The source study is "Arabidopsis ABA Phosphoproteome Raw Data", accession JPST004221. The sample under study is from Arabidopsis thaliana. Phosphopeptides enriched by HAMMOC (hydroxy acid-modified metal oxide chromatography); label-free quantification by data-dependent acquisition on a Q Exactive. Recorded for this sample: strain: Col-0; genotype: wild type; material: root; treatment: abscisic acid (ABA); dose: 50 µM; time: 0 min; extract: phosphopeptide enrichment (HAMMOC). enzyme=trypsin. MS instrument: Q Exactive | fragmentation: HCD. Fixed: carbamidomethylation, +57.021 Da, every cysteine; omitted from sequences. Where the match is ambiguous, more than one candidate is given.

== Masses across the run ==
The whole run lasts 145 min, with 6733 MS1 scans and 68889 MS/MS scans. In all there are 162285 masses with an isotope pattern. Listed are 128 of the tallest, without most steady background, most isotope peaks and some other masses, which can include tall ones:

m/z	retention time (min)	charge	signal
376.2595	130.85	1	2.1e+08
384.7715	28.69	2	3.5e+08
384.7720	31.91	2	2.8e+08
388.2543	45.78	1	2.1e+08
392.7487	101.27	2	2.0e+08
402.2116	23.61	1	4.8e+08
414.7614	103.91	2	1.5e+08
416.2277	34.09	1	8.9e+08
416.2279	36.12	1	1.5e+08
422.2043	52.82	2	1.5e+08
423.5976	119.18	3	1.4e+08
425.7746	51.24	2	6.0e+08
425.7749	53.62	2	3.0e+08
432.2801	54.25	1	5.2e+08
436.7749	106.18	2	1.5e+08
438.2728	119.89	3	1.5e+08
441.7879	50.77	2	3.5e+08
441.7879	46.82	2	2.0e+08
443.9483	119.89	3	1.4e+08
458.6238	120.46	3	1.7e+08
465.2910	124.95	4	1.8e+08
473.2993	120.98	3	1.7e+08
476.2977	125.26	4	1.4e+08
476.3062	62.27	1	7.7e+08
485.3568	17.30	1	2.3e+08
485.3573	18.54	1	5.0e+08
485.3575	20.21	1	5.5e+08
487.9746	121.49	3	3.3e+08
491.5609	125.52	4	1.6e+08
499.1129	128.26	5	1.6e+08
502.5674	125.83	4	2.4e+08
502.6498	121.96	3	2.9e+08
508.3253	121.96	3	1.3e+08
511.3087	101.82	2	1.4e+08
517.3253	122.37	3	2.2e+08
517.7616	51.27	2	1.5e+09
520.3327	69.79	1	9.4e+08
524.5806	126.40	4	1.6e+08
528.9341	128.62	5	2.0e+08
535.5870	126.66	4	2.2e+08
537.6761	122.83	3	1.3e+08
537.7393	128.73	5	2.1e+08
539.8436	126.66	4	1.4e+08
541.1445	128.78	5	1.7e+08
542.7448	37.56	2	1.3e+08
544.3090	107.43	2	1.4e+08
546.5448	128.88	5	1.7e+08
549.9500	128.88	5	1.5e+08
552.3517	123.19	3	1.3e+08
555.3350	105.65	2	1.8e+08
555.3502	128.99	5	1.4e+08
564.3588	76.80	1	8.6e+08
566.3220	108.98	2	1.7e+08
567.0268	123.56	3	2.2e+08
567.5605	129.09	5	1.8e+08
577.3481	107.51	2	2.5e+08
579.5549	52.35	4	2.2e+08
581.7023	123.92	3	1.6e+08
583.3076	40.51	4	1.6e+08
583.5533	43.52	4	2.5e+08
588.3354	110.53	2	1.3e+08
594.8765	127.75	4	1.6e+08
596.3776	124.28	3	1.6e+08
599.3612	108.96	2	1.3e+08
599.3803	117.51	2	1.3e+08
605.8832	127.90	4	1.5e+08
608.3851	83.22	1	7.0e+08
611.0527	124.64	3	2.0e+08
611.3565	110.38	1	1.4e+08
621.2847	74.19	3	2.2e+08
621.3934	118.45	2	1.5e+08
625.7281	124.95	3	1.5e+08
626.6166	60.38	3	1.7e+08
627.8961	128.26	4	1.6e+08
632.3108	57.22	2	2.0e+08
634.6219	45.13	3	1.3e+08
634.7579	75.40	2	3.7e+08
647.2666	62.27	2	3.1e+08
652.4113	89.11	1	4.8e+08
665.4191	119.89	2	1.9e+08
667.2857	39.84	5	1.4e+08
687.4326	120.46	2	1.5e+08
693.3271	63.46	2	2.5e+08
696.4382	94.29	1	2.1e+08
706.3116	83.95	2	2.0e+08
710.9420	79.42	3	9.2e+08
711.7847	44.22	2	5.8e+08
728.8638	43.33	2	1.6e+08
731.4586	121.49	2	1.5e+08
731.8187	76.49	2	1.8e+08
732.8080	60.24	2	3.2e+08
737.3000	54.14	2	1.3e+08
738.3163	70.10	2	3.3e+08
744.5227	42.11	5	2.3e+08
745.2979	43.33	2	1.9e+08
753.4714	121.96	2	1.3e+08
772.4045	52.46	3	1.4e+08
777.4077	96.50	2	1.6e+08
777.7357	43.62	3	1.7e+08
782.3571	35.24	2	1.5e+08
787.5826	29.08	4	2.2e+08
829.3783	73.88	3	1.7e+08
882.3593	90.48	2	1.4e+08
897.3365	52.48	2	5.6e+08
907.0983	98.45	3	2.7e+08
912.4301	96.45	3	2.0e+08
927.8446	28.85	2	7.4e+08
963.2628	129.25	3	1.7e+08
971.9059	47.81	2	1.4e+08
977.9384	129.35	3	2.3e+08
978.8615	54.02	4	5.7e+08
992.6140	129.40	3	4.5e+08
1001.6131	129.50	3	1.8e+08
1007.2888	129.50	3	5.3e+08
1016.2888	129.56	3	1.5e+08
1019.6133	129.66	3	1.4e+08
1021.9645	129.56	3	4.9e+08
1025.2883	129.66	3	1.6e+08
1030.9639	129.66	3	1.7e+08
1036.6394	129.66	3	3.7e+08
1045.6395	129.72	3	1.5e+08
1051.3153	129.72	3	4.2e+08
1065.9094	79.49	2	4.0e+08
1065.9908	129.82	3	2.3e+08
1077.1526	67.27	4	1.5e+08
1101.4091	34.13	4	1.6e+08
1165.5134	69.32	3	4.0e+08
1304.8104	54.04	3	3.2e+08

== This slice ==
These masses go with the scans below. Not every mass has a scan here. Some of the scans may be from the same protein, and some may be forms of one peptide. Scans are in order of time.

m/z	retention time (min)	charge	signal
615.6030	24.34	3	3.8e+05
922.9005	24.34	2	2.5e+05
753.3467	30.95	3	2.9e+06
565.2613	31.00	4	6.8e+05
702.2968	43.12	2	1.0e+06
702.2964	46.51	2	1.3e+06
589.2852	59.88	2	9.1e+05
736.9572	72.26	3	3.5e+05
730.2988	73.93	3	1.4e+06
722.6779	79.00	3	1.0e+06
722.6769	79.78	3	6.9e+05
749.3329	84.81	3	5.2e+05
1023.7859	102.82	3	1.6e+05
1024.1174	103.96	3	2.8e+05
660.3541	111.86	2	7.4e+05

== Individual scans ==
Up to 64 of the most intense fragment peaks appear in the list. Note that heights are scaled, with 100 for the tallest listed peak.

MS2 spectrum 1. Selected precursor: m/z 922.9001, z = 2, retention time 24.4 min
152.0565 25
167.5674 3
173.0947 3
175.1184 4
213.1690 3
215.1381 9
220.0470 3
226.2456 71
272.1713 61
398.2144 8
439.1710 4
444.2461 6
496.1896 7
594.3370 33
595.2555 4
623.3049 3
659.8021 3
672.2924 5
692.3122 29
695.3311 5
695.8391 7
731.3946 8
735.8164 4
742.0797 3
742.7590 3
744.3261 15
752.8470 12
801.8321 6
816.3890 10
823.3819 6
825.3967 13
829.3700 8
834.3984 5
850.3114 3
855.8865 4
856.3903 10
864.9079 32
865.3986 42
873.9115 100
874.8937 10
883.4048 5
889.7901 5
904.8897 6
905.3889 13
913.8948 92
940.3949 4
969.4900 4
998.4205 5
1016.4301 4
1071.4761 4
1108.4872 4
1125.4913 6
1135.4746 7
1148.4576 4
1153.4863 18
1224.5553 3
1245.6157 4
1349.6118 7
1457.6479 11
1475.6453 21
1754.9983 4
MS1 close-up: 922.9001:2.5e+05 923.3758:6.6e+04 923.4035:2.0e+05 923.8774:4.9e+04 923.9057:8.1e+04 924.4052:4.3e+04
Likeliest peptide: EIDGSGSQNQHPVGS(ph)PR
Match confidence: 99%
Runners-up: -
Source protein: hypothetical protein (AT9943_LOCUS19176, A0A7G2FEQ1)
Fragment annotation: y1 = 175.1184 | a2 = 215.1381 | y2 = 272.1713 | y4-H3PO4 = 398.2144 | y3 = 439.1710 | y4 = 496.1896 | y6-H3PO4 = 594.3370 | y5 = 595.2555 | y12-H3PO4^2+ = 623.3049 | y12^2+ = 672.2924 | y6 = 692.3122 | y14-H3PO4^2+ = 695.3311 | y14-H3PO4^2+ iso1 = 695.8391 | y7-H3PO4 = 731.3946 | y14-NH3^2+ = 735.8164 | y14^2+ = 744.3261 | y15-H3PO4^2+ = 752.8470 | y15^2+ = 801.8321 | y7 = 829.3700 | p-H3PO4^2+ = 873.9115 | p-H2O^2+ = 913.8948 | y8-NH3 = 940.3949 | b10-H2O = 998.4205 | b10 = 1016.4301 | y9 = 1071.4761 | a11 = 1125.4913 | b11-H2O = 1135.4746 | b11 = 1153.4863 | y12-H3PO4 = 1245.6157 | b13 = 1349.6118 | b15-H3PO4 = 1475.6453

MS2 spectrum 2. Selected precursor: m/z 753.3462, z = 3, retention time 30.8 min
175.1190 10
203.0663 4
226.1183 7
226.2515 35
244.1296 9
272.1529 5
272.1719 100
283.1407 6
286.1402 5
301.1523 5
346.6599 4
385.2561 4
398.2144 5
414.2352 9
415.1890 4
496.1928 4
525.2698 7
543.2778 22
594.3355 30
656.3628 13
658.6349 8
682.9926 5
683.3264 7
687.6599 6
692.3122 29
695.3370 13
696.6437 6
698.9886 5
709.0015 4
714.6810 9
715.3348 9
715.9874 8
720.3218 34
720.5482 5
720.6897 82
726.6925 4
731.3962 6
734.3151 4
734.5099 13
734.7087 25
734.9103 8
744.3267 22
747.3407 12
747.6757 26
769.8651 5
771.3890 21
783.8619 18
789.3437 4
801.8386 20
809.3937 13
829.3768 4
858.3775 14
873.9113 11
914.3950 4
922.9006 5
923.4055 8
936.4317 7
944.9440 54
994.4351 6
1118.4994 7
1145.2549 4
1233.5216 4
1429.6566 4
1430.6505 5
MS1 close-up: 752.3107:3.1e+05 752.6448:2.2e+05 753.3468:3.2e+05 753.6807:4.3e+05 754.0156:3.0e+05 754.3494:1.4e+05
Relative to scan 1, this peptide measures about 413.23 Da heavier. Shared peaks include that scan's y1, y2, y4, y6, y7, y14^2+ and y15^2+. Shifted by that mass: scan 1's b10 to 1429.6566 (b14 here).
Likeliest peptide: IGDKEIDGSGSQNQHPVGS(ph)PR
Match confidence: 99%
Runners-up: -
Source protein: hypothetical protein (AT9943_LOCUS19176, A0A7G2FEQ1)
Fragment annotation: y1 = 175.1190 | int DK = 244.1296 | y2 = 272.1719 | b3 = 286.1402 | int GDK = 301.1523 | y6^2+ = 346.6599 | y4-H3PO4 = 398.2144 | b4 = 414.2352 | y7^2+ = 415.1890 | y4 = 496.1928 | b5-H2O = 525.2698 | b5 = 543.2778 | y6-H3PO4 = 594.3355 | b6 = 656.3628 | y6 = 692.3122 | y14-H3PO4^2+ = 695.3370 | y19^3+ = 696.6437 | b14^2+ = 715.3348 | p-H3PO4^3+ = 720.6897 | y7-H3PO4 = 731.3962 | y14^2+ = 744.3267 | p-H2O^3+ = 747.3407 | p-NH3^3+ = 747.6757 | b7 = 771.3890 | b15^2+ = 783.8619 | y15^2+ = 801.8386 | y16-H3PO4^2+ = 809.3937 | y7 = 829.3768 | y16^2+ = 858.3775 | y17-H3PO4^2+ = 873.9113 | y17-NH3^2+ = 914.3950 | y17^2+ = 922.9006 | y17^2+ iso1 = 923.4055 | b19-H3PO4^2+ = 944.9440 | b14 = 1429.6566 | b14 iso1 = 1430.6505

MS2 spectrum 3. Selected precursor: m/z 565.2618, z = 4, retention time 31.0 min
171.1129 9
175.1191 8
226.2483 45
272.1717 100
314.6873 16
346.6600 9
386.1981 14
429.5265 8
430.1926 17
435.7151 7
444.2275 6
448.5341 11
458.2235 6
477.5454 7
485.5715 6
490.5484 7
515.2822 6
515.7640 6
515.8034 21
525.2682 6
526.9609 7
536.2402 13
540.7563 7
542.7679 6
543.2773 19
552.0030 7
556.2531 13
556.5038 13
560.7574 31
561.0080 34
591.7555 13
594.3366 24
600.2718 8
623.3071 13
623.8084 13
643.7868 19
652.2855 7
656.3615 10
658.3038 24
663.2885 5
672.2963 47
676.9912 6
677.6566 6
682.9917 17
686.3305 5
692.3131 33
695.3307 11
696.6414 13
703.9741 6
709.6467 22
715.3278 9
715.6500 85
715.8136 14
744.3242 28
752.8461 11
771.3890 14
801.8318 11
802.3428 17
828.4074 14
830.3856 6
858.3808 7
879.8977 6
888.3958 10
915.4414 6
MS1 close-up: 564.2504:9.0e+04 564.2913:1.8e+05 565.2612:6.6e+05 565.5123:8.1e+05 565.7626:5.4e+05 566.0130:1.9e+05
Same neutral mass as scan 2, at another charge and at about the same time. Recurring here: that scan's y1, y2, y6, y6^2+, y14^2+, y15^2+, y16^2+ and y19^3+.
Likeliest peptide: IGDKEIDGSGSQNQHPVGS(ph)PR
Match confidence: 99%
Runners-up: -
Source protein: hypothetical protein (AT9943_LOCUS19176, A0A7G2FEQ1)
Fragment annotation: b2 = 171.1129 | y1 = 175.1191 | y2 = 272.1717 | y6^2+ = 346.6600 | b7^2+ = 386.1981 | y11^3+ = 429.5265 | int GDKE = 430.1926 | y12^3+ = 448.5341 | b9^2+ = 458.2235 | y13^3+ = 477.5454 | a5 = 515.2822 | b5-H2O = 525.2682 | y9^2+ = 536.2402 | b5 = 543.2773 | p-H2O^4+ = 560.7574 | p-NH3^4+ = 561.0080 | y10-NH3^2+ = 591.7555 | y6-H3PO4 = 594.3366 | y10^2+ = 600.2718 | y12-H3PO4^2+ = 623.3071 | y12-H3PO4^2+ iso1 = 623.8084 | y11^2+ = 643.7868 | b6 = 656.3615 | y18^3+ = 658.3038 | y12-H2O^2+ = 663.2885 | y12^2+ = 672.2963 | y6 = 692.3131 | y14-H3PO4^2+ = 695.3307 | y19^3+ = 696.6414 | b14^2+ = 715.3278 | y20^3+ = 715.6500 | y13^2+ = 715.8136 | y14^2+ = 744.3242 | y15-H3PO4^2+ = 752.8461 | b7 = 771.3890 | y15^2+ = 801.8318 | b8 = 828.4074 | y16^2+ = 858.3808 | b9 = 915.4414

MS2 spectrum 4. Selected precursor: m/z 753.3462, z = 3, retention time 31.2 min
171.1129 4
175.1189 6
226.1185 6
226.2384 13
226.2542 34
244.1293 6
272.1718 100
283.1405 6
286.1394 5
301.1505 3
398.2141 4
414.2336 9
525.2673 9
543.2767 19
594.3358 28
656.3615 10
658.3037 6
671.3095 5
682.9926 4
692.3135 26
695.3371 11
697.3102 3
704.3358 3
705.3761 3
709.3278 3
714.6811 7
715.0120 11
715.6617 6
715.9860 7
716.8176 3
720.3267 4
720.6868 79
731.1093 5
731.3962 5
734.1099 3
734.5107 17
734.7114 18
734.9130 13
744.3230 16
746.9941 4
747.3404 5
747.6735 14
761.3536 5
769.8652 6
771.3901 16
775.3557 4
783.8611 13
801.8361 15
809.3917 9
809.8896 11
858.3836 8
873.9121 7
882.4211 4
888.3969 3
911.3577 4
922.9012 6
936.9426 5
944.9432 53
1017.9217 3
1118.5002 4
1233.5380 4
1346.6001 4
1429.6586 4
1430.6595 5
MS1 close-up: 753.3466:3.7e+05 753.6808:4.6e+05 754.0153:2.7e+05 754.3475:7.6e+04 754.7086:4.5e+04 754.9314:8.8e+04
Same precursor as scan 2 and at about the same time. Recurring here: that scan's b15^2+, y1, y2, y6, y14^2+, y15^2+, y16^2+ and y17^2+.
Likeliest peptide: IGDKEIDGSGSQNQHPVGS(ph)PR
Match confidence: 99%
Runners-up: -
Source protein: hypothetical protein (AT9943_LOCUS19176, A0A7G2FEQ1)
Fragment annotation: b2 = 171.1129 | y1 = 175.1189 | int DK = 244.1293 | y2 = 272.1718 | b3 = 286.1394 | int GDK = 301.1505 | y4-H3PO4 = 398.2141 | b4 = 414.2336 | b5-H2O = 525.2673 | b5 = 543.2767 | y6-H3PO4 = 594.3358 | b6 = 656.3615 | y18^3+ = 658.3037 | y6 = 692.3135 | y14-H3PO4^2+ = 695.3371 | p-H3PO4^3+ = 720.6868 | y7-H3PO4 = 731.3962 | y14^2+ = 744.3230 | p-H2O^3+ = 747.3404 | p-NH3^3+ = 747.6735 | b7 = 771.3901 | b15^2+ = 783.8611 | y15^2+ = 801.8361 | y16-H3PO4^2+ = 809.3917 | y16-H3PO4^2+ iso1 = 809.8896 | y16^2+ = 858.3836 | y17-H3PO4^2+ = 873.9121 | y17^2+ = 922.9012 | b19-H3PO4^2+ = 944.9432 | b14 = 1429.6586 | b14 iso1 = 1430.6595

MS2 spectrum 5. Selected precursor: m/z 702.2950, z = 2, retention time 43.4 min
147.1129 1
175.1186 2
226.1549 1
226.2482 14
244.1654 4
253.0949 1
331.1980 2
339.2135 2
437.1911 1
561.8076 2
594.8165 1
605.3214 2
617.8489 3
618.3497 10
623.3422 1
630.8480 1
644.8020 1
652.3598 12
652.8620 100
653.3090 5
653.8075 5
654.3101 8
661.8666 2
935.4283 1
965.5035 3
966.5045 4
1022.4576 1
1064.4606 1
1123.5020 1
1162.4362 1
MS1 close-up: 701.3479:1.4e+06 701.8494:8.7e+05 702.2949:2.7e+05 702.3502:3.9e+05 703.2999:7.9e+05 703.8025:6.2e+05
Likeliest peptide: S(ph)ITSGDNFGNPSK
Match confidence: 85%
Runners-up: -
Source protein: La-related protein 1A (LARP1A, Q940X9)
Fragment annotation: y1 = 147.1129 | a2 = 253.0949 | y3 = 331.1980 | p-H3PO4^2+ = 653.3090 | p-H3PO4^2+ iso1 = 653.8075 | p-H3PO4^2+ iso2 = 654.3101 | y9 = 935.4283 | y10 = 1022.4576 | y11 = 1123.5020

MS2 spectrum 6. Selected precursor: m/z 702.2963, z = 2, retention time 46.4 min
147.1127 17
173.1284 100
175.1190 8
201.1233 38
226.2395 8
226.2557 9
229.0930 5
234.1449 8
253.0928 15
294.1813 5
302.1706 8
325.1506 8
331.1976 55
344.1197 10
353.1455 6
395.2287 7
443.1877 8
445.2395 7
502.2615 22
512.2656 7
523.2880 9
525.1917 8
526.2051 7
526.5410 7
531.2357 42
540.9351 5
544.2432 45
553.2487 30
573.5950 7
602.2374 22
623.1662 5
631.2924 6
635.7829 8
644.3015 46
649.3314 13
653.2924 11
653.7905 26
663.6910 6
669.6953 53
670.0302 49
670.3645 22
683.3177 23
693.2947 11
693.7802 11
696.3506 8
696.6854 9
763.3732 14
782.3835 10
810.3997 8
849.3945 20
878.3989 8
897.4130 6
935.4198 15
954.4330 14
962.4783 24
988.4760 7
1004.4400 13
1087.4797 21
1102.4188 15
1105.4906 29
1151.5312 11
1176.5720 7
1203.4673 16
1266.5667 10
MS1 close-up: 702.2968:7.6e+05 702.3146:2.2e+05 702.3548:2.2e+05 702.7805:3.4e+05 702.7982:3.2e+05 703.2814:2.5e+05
The same precursor as scan 5, but 3 min later. A modification may sit on another residue here, which would move the fragments between the two sites. Shared peaks include that scan's y1, y3 and y9.
Likeliest peptide: SITS(ph)GDNFGNPSK
Match confidence: 99%
Runners-up: -
Source protein: La-related protein 1A (LARP1A, Q940X9)
Fragment annotation: y1 = 147.1127 | a2 = 173.1284 | b2 = 201.1233 | y2 = 234.1449 | b3 = 302.1706 | y3 = 331.1976 | y4 = 445.2395 | y5 = 502.2615 | y11-H3PO4^2+ = 553.2487 | y11^2+ = 602.2374 | y6 = 649.3314 | p-H2O^2+ = 693.2947 | p-NH3^2+ = 693.7802 | y7 = 763.3732 | y8 = 878.3989 | y9 = 935.4198 | y10-H3PO4 = 1004.4400 | y10 = 1102.4188 | y11-H3PO4 = 1105.4906 | y11 = 1203.4673
Likely co-fragmented peptide: NNDVISEEVTER, 2+, precursor 702.83. Ions: y1 = 175.1190 | b2 = 229.0930 | b3 = 344.1197 | b4 = 443.1877 | y7 = 849.3945 | y8 = 962.4783 | y10 = 1176.5720

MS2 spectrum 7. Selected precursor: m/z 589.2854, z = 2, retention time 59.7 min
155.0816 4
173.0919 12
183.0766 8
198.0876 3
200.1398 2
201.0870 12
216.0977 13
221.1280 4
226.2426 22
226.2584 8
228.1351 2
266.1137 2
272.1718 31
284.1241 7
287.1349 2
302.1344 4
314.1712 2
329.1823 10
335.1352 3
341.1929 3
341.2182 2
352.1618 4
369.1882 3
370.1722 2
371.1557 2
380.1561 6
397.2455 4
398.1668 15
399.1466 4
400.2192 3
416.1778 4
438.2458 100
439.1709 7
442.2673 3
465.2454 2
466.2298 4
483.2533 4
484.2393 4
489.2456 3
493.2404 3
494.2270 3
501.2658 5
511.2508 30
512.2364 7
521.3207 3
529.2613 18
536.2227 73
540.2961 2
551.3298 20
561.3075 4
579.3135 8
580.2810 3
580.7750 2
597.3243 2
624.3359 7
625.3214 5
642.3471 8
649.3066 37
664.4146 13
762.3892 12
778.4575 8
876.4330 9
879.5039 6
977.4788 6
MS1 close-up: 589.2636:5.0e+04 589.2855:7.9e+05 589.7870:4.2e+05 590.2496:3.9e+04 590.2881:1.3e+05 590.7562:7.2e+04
Likeliest peptide: EATNLIPS(ph)PR
Match confidence: 99%
Runners-up: -
Source protein: VQ motif-containing protein 4 (VQ4, Q5M750)
Fragment annotation: a2 = 173.0919 | b2-H2O = 183.0766 | int TN-H2O = 198.0876 | int NL-CO = 200.1398 | b2 = 201.0870 | int TN = 216.0977 | int NL = 228.1351 | y2 = 272.1718 | b3-H2O = 284.1241 | int ATN = 287.1349 | b3 = 302.1344 | int TNL = 329.1823 | y3-H3PO4 = 341.1929 | int NLI = 341.2182 | b4-H2O = 398.1668 | b4-NH3 = 399.1466 | int ATNL = 400.2192 | b4 = 416.1778 | y4-H3PO4 = 438.2458 | y3 = 439.1709 | int TNLI = 442.2673 | y8^2+ = 489.2456 | a5 = 501.2658 | b5-H2O = 511.2508 | b5-NH3 = 512.2364 | b5 = 529.2613 | y4 = 536.2227 | p-H3PO4^2+ = 540.2961 | y5-H3PO4 = 551.3298 | p-H2O^2+ = 580.2810 | p-NH3^2+ = 580.7750 | b6-H2O = 624.3359 | b6-NH3 = 625.3214 | b6 = 642.3471 | y5 = 649.3066 | y6-H3PO4 = 664.4146 | y6 = 762.3892 | y7-H3PO4 = 778.4575 | y7 = 876.4330 | y8-H3PO4 = 879.5039 | y8 = 977.4788

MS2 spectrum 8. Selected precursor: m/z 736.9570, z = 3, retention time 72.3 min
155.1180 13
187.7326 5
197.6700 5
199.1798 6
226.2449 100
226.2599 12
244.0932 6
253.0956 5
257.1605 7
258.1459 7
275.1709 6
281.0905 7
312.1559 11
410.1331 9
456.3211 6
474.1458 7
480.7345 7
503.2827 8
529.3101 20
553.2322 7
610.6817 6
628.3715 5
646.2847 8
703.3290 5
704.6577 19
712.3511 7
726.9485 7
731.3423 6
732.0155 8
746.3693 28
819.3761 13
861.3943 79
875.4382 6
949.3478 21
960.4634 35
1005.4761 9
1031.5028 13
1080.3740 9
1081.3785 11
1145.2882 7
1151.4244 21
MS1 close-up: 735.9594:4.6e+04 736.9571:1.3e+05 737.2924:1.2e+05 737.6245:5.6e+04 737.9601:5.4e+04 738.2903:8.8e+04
Likeliest peptide: S(ph)IEYEDDDMAVDDQDIQK
Match confidence: 99%
Runners-up: -
Source protein: La-related protein 1A (LARP1A, Q940X9)
Fragment annotation: int DQ = 244.0932 | a2 = 253.0956 | y2-H2O = 257.1605 | y2-NH3 = 258.1459 | y2 = 275.1709 | b2 = 281.0905 | b3-H3PO4 = 312.1559 | b3 = 410.1331 | int DDQD = 474.1458 | y8^2+ = 480.7345 | y4 = 503.2827 | y6 = 746.3693 | y7 = 861.3943 | b8-H3PO4 = 949.3478 | y8 = 960.4634 | y9 = 1031.5028 | b9-H3PO4 = 1080.3740 | b9-H3PO4 iso1 = 1081.3785 | b10-H3PO4 = 1151.4244

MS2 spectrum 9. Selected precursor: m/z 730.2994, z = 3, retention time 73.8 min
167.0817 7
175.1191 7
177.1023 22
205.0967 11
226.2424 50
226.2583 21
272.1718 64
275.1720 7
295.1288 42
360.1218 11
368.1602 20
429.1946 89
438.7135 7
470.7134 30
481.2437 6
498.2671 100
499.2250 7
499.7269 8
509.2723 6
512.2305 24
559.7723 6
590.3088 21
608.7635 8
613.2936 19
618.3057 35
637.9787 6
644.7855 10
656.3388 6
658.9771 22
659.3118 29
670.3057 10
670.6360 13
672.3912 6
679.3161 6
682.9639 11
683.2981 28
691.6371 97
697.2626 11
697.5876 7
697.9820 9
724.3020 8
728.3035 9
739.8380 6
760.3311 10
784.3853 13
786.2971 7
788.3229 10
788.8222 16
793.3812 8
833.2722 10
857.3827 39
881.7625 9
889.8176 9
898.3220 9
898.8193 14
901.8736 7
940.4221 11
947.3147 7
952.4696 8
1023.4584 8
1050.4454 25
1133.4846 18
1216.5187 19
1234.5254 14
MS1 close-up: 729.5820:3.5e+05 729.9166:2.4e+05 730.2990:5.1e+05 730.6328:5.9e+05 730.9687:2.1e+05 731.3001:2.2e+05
Likeliest peptide: GFYLHPS(ph)PATT(ph)PM(ox)DPEPR
Match confidence: 98%
Runners-up: -
Source protein: VQ motif-containing protein 4 (VQ4, Q5M750)
Fragment annotation: y1 = 175.1191 | a2 = 177.1023 | b2 = 205.0967 | y2 = 272.1718 | int PM(ox)D = 360.1218 | b3 = 368.1602 | y7^2+ = 429.1946 | y8-H3PO4^2+ = 470.7134 | b4 = 481.2437 | y4 = 498.2671 | a5 = 590.3088 | y5 = 613.2936 | b5 = 618.3057 | p-H2O^3+ = 724.3020 | y6 = 760.3311 | b7-H3PO4 = 784.3853 | y13^2+ = 786.2971 | y7-CH4SO = 793.3812 | y7 = 857.3827 | y8-H3PO4 = 940.4221 | b9-H3PO4 = 952.4696 | b9 = 1050.4454 | b10-H2O = 1133.4846 | b11-H3PO4 = 1234.5254

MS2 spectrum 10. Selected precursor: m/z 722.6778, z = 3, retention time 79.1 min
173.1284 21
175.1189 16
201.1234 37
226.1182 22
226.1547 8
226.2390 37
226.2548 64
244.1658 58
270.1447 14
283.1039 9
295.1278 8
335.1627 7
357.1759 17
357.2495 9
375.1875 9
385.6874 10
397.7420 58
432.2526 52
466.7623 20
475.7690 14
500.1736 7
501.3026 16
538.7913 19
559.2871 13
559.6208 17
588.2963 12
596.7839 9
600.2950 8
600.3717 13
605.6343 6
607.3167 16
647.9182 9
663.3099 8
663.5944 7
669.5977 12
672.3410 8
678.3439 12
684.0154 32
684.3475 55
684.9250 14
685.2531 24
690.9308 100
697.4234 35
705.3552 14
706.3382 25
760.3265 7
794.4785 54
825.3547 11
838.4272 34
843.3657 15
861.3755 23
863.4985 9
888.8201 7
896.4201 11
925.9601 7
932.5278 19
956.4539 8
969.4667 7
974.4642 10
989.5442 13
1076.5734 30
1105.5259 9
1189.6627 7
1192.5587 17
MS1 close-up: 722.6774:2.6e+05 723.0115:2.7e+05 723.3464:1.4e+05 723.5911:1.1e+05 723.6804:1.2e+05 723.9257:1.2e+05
Likeliest peptide: LSSSPQCTLSGSS(ph)PPVGSLPK
Match confidence: 95%
Runners-up: -
Source protein: La-related protein 1A (LARP1A, Q940X9)
Fragment annotation: a2 = 173.1284 | b2 = 201.1234 | int PQ = 226.1182 | y2-H2O = 226.1547 | y2 = 244.1658 | b3-H2O = 270.1447 | b4-H2O = 357.1759 | y3 = 357.2495 | b4 = 375.1875 | y8^2+ = 397.7420 | y9-H3PO4^2+ = 432.2526 | y10-H3PO4^2+ = 475.7690 | y5 = 501.3026 | y12^2+ = 596.7839 | b6 = 600.2950 | y6 = 600.3717 | y7 = 697.4234 | b7 = 760.3265 | y8 = 794.4785 | b8-H2O = 843.3657 | b8 = 861.3755 | y9-H3PO4 = 863.4985 | y17^2+ = 896.4201 | b9-H2O = 956.4539 | b9 = 974.4642 | y11 = 1105.5259 | y12 = 1192.5587

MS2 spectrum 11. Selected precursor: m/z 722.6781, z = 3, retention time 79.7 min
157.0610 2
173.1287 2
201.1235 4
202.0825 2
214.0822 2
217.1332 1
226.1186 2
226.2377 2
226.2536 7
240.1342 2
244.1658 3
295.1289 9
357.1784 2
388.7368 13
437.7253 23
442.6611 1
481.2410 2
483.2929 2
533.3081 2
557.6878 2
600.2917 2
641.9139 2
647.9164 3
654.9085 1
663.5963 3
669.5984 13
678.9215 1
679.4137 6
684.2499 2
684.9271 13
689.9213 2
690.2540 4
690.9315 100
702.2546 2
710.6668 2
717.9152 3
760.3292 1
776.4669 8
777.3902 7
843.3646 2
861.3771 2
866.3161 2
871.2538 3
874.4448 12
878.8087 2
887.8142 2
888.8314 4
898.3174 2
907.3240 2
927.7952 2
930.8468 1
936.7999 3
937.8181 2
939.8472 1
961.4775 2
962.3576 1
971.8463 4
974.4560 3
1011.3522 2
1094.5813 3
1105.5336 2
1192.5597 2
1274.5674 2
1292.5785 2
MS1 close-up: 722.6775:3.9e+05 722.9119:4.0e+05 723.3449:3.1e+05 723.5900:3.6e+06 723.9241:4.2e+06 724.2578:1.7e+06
Same precursor as scan 10. A modification may sit on another residue here, which would move the fragments between the two sites. The peaks in common include scan 10's b2, b7, b8, b9, y2, y11 and y12.
Likeliest peptide: LSSSPQCTLSGSSPPVGS(ph)LPK
Match confidence: 99%
Runners-up: -
Source protein: La-related protein 1A (LARP1A, Q940X9)
Fragment annotation: a2 = 173.1287 | b2 = 201.1235 | y2 = 244.1658 | b4-H2O = 357.1784 | y8-H3PO4^2+ = 388.7368 | y8^2+ = 437.7253 | y9^2+ = 481.2410 | y5-H3PO4 = 483.2929 | y7-H3PO4 = 679.4137 | b7 = 760.3292 | y8-H3PO4 = 776.4669 | y7 = 777.3902 | b8-H2O = 843.3646 | b8 = 861.3771 | y8 = 874.4448 | y9 = 961.4775 | b9 = 974.4560 | y12-H3PO4 = 1094.5813 | y11 = 1105.5336 | y12 = 1192.5597 | b13-H2O = 1274.5674 | b13 = 1292.5785

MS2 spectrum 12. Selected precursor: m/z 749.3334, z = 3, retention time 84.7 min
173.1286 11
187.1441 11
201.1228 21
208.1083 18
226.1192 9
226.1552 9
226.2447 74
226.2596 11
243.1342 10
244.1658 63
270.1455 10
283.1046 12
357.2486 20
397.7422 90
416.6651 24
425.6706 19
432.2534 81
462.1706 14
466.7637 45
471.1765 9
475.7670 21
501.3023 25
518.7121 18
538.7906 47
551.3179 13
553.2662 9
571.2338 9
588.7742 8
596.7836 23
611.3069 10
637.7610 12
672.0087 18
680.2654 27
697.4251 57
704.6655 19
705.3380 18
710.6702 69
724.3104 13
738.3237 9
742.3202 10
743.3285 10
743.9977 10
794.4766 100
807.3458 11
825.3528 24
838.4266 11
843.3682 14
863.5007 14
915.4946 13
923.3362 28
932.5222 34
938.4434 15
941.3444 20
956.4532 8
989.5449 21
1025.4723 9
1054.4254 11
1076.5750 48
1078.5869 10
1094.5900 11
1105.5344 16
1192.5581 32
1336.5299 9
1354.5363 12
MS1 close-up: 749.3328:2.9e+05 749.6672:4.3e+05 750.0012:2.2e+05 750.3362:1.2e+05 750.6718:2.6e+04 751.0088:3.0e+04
Compared with scan 11, this peptide measures about 79.97 Da heavier. Recurring here: scan 11's b2, y2, y11 and y12. Shifted by that mass: that scan's b8 to 941.3444, b9 to 1054.4254.
Likeliest peptide: LSSS(ph)PQCTLSGSS(ph)PPVGSLPK
Match confidence: 70%
Runners-up: LSS(ph)SPQCTLSGSS(ph)PPVGSLPK - 25%
The peaks do not settle the modification site.
Source protein: La-related protein 1A (LARP1A, Q940X9)
Fragment annotation (best match): a2 = 173.1286 | b2 = 201.1228 | int PQ = 226.1192 | y2-H2O = 226.1552 | y2 = 244.1658 | b3-H2O = 270.1455 | y3 = 357.2486 | y8^2+ = 397.7422 | y9-H3PO4^2+ = 432.2534 | y10-H3PO4^2+ = 475.7670 | y5 = 501.3023 | int PPVGSL = 551.3179 | y11^2+ = 553.2662 | y12^2+ = 596.7836 | b6 = 680.2654 | y7 = 697.4251 | b7-H3PO4 = 742.3202 | p-H2O^3+ = 743.3285 | y8 = 794.4766 | b8-H3PO4 = 843.3682 | y9-H3PO4 = 863.5007 | b8-H2O = 923.3362 | b8 = 941.3444 | b9-H3PO4 = 956.4532 | b9 = 1054.4254 | y12-H3PO4 = 1094.5900 | y11 = 1105.5344 | y12 = 1192.5581 | b13-H3PO4 = 1354.5363

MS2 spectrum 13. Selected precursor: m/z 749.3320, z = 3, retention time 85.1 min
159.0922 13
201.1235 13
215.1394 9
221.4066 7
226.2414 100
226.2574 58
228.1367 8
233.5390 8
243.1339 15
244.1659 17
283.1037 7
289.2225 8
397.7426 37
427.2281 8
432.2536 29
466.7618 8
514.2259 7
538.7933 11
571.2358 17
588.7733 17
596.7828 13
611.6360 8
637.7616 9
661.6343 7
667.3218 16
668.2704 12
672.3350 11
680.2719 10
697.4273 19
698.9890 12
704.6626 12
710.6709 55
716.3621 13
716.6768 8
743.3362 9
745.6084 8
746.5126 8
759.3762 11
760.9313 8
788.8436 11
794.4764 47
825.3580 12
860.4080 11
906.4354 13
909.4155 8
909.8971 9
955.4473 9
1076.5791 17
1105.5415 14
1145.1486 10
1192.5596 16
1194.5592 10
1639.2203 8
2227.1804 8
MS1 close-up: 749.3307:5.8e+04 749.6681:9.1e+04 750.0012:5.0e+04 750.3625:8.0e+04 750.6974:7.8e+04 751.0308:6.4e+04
Compared with scan 11, this peptide measures about 79.96 Da heavier. Shared peaks include that scan's b2, y2, y11 and y12.
Likeliest peptide: LSSS(ph)PQCTLSGSS(ph)PPVGSLPK
Match confidence: 65%
Runners-up: LSS(ph)SPQCTLSGSS(ph)PPVGSLPK - 15%
The peaks do not settle the modification site.
Source protein: La-related protein 1A (LARP1A, Q940X9)
Fragment annotation (best match): b2 = 201.1235 | y2 = 244.1659 | y8^2+ = 397.7426 | y9-H3PO4^2+ = 432.2536 | y12^2+ = 596.7828 | b6 = 680.2719 | y7 = 697.4273 | p-H3PO4^3+ = 716.6768 | p-H2O^3+ = 743.3362 | y8 = 794.4764 | y11 = 1105.5415 | y12 = 1192.5596

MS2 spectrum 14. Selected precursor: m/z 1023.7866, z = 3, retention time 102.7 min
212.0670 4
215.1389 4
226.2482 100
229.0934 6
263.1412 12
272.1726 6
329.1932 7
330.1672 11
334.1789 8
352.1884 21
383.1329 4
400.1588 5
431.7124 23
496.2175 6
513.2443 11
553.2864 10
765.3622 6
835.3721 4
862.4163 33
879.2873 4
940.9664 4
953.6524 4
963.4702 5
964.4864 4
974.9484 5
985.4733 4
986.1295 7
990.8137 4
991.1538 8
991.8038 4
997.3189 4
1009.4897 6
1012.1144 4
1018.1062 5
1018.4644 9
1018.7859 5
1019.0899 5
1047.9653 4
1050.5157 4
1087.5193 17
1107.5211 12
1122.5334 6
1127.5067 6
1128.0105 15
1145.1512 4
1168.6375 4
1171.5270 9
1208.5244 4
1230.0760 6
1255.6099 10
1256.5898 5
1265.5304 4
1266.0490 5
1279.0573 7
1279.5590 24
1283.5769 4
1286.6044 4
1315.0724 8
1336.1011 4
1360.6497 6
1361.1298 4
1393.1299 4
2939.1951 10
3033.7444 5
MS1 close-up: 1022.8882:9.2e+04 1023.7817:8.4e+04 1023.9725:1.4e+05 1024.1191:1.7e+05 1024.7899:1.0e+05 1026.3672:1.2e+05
Likeliest peptide: NNGNISES(ph)PPSSSIGFFFGSTPPDSHGPR
Match confidence: 75%
Runners-up: NNGNIS(ph)ESPPSSSIGFFFGSTPPDSHGPR - 15%
The peaks do not settle the modification site.
Source protein: La-related protein 1A (LARP1A, Q940X9)
Fragment annotation (best match): b2-NH3 = 212.0670 | b2 = 229.0934 | y2 = 272.1726 | y3 = 329.1932 | int ISE = 330.1672 | b4-NH3 = 383.1329 | b4 = 400.1588 | y8^2+ = 431.7124 | b5-NH3 = 496.2175 | b5 = 513.2443 | y5 = 553.2864 | y7 = 765.3622 | y8 = 862.4163 | b8-NH3 = 879.2873 | y9 = 963.4702 | p-NH3^3+ = 1018.1062 | y21^2+ = 1087.5193 | y11 = 1107.5211 | y24-H3PO4^2+ = 1230.0760 | y24^2+ = 1279.0573 | y25-H3PO4^2+ = 1286.6044

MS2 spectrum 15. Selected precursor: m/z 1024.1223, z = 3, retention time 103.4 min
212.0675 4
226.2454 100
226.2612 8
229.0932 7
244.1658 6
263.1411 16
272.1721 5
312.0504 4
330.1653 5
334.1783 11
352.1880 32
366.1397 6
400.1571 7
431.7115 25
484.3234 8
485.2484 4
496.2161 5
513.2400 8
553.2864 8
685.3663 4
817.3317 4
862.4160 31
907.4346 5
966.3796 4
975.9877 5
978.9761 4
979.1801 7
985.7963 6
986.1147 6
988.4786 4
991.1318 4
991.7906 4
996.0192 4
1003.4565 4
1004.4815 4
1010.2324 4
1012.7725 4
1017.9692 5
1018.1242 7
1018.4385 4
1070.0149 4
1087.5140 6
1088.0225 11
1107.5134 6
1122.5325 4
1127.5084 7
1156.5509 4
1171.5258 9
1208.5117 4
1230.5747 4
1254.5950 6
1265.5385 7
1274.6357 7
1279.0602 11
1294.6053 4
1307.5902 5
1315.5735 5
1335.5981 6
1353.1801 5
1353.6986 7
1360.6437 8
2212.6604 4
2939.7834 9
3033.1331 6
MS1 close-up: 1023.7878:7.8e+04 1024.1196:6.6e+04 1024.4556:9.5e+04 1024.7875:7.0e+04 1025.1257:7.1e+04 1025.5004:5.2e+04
Likeliest peptide: NNGNISES(ph)PPSSSIGFFFGSTPPDSHGPR at M+1
Match confidence: 60%
Runners-up: NNGNISESPPSSS(ph)IGFFFGSTPPDSHGPR at M+1 - 10%; NNGNISESPPSS(ph)SIGFFFGSTPPDSHGPR at M+1 - 10%; NNGNISESPPS(ph)SSIGFFFGSTPPDSHGPR at M+1 - 5%
The peaks do not settle the modification site.
Source protein: La-related protein 1A (LARP1A, Q940X9)
Fragment annotation (best match): b2-NH3 = 212.0675 | b2 = 229.0932 | y2 = 272.1721 | int ISE = 330.1653 | b4 = 400.1571 | y8^2+ = 431.7115 | a5 = 485.2484 | b5-NH3 = 496.2161 | b5 = 513.2400 | y5 = 553.2864 | y8 = 862.4160 | p-H3PO4^3+ = 991.1318 | y21^2+ = 1087.5140 | y21^2+ iso1 = 1088.0225 | y11 = 1107.5134 | y12 = 1254.5950 | y24^2+ = 1279.0602 | y25^2+ = 1335.5981

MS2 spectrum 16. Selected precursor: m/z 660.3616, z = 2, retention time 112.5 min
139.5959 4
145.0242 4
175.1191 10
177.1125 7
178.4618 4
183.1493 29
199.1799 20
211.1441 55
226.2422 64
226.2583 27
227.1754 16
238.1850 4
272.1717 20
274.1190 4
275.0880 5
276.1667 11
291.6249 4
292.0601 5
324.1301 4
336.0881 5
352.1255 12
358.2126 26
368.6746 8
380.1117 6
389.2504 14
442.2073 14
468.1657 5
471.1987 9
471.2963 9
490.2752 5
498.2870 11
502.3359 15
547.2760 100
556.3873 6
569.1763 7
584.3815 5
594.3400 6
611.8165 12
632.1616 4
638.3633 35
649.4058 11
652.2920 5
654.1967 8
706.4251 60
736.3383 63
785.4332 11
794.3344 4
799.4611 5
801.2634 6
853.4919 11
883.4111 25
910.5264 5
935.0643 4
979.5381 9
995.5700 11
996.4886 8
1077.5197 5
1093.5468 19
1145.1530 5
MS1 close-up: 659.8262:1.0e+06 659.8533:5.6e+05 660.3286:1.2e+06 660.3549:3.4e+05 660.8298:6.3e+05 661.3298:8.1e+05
Likeliest peptide: LLPLFPVTS(ph)PR
Match confidence: 90%
Runners-up: LLPLFPVT(ph)SPR - 5%
The peaks do not settle the modification site.
Source protein: VQ motif-containing protein 4 (VQ4, Q5M750) (or a close relative)
Fragment annotation (best match): y1 = 175.1191 | int LP-CO = 183.1493 | a2 = 199.1799 | int LP = 211.1441 | b2 = 227.1754 | y2 = 272.1717 | int PLF = 358.2126 | y6^2+ = 368.6746 | y7^2+ = 442.2073 | int LPLF = 471.2963 | y9-H3PO4^2+ = 498.2870 | y9^2+ = 547.2760 | a5 = 556.3873 | b5 = 584.3815 | y6-H3PO4 = 638.3633 | y6 = 736.3383 | y7-H3PO4 = 785.4332 | y7 = 883.4111 | y9-H3PO4 = 995.5700 | y8 = 996.4886 | y9 = 1093.5468

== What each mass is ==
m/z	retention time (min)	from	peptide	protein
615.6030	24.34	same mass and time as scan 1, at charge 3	EIDGSGSQNQHPVGS(ph)PR	hypothetical protein (A0A7G2FEQ1)
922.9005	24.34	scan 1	EIDGSGSQNQHPVGS(ph)PR	hypothetical protein (A0A7G2FEQ1)
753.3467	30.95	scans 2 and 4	IGDKEIDGSGSQNQHPVGS(ph)PR	hypothetical protein (A0A7G2FEQ1)
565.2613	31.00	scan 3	IGDKEIDGSGSQNQHPVGS(ph)PR	hypothetical protein (A0A7G2FEQ1)
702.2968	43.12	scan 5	S(ph)ITSGDNFGNPSK	LARP1A
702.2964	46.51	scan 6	SITS(ph)GDNFGNPSK	LARP1A
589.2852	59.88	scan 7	EATNLIPS(ph)PR	VQ4
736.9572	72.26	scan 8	S(ph)IEYEDDDMAVDDQDIQK	LARP1A
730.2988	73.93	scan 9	GFYLHPS(ph)PATT(ph)PM(ox)DPEPR	VQ4
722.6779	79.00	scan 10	LSSSPQCTLSGSS(ph)PPVGSLPK	LARP1A
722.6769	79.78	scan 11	LSSSPQCTLSGSSPPVGS(ph)LPK	LARP1A
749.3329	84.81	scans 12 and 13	LSSS(ph)PQCTLSGSS(ph)PPVGSLPK (site uncertain)	LARP1A
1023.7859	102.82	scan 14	NNGNISES(ph)PPSSSIGFFFGSTPPDSHGPR (site uncertain)	LARP1A
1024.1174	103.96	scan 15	NNGNISES(ph)PPSSSIGFFFGSTPPDSHGPR at M+1 (site uncertain)	LARP1A
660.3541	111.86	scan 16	LLPLFPVTS(ph)PR (site uncertain)	VQ4 (or a close relative)

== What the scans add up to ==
- Scans 1, 2, 3 and 4: 2 peptides of hypothetical protein (AT9943_LOCUS19176, A0A7G2FEQ1). These scans cover residues 629-649 of its 2123 residues.
- Scans 5, 6, 8, 10, 11, 12, 13, 14 and 15: 4 peptides of La-related protein 1A (LARP1A, Q940X9). These scans cover residues 381-393, 465-482, 600-628 and 632-652 of its 826 residues.
- Scans 7, 9 and 16: 3 peptides of VQ motif-containing protein 4 (VQ4, Q5M750). These scans cover residues 9-18 and 209-237 of its 247 residues. 1 of the peptides could also come from a close relative.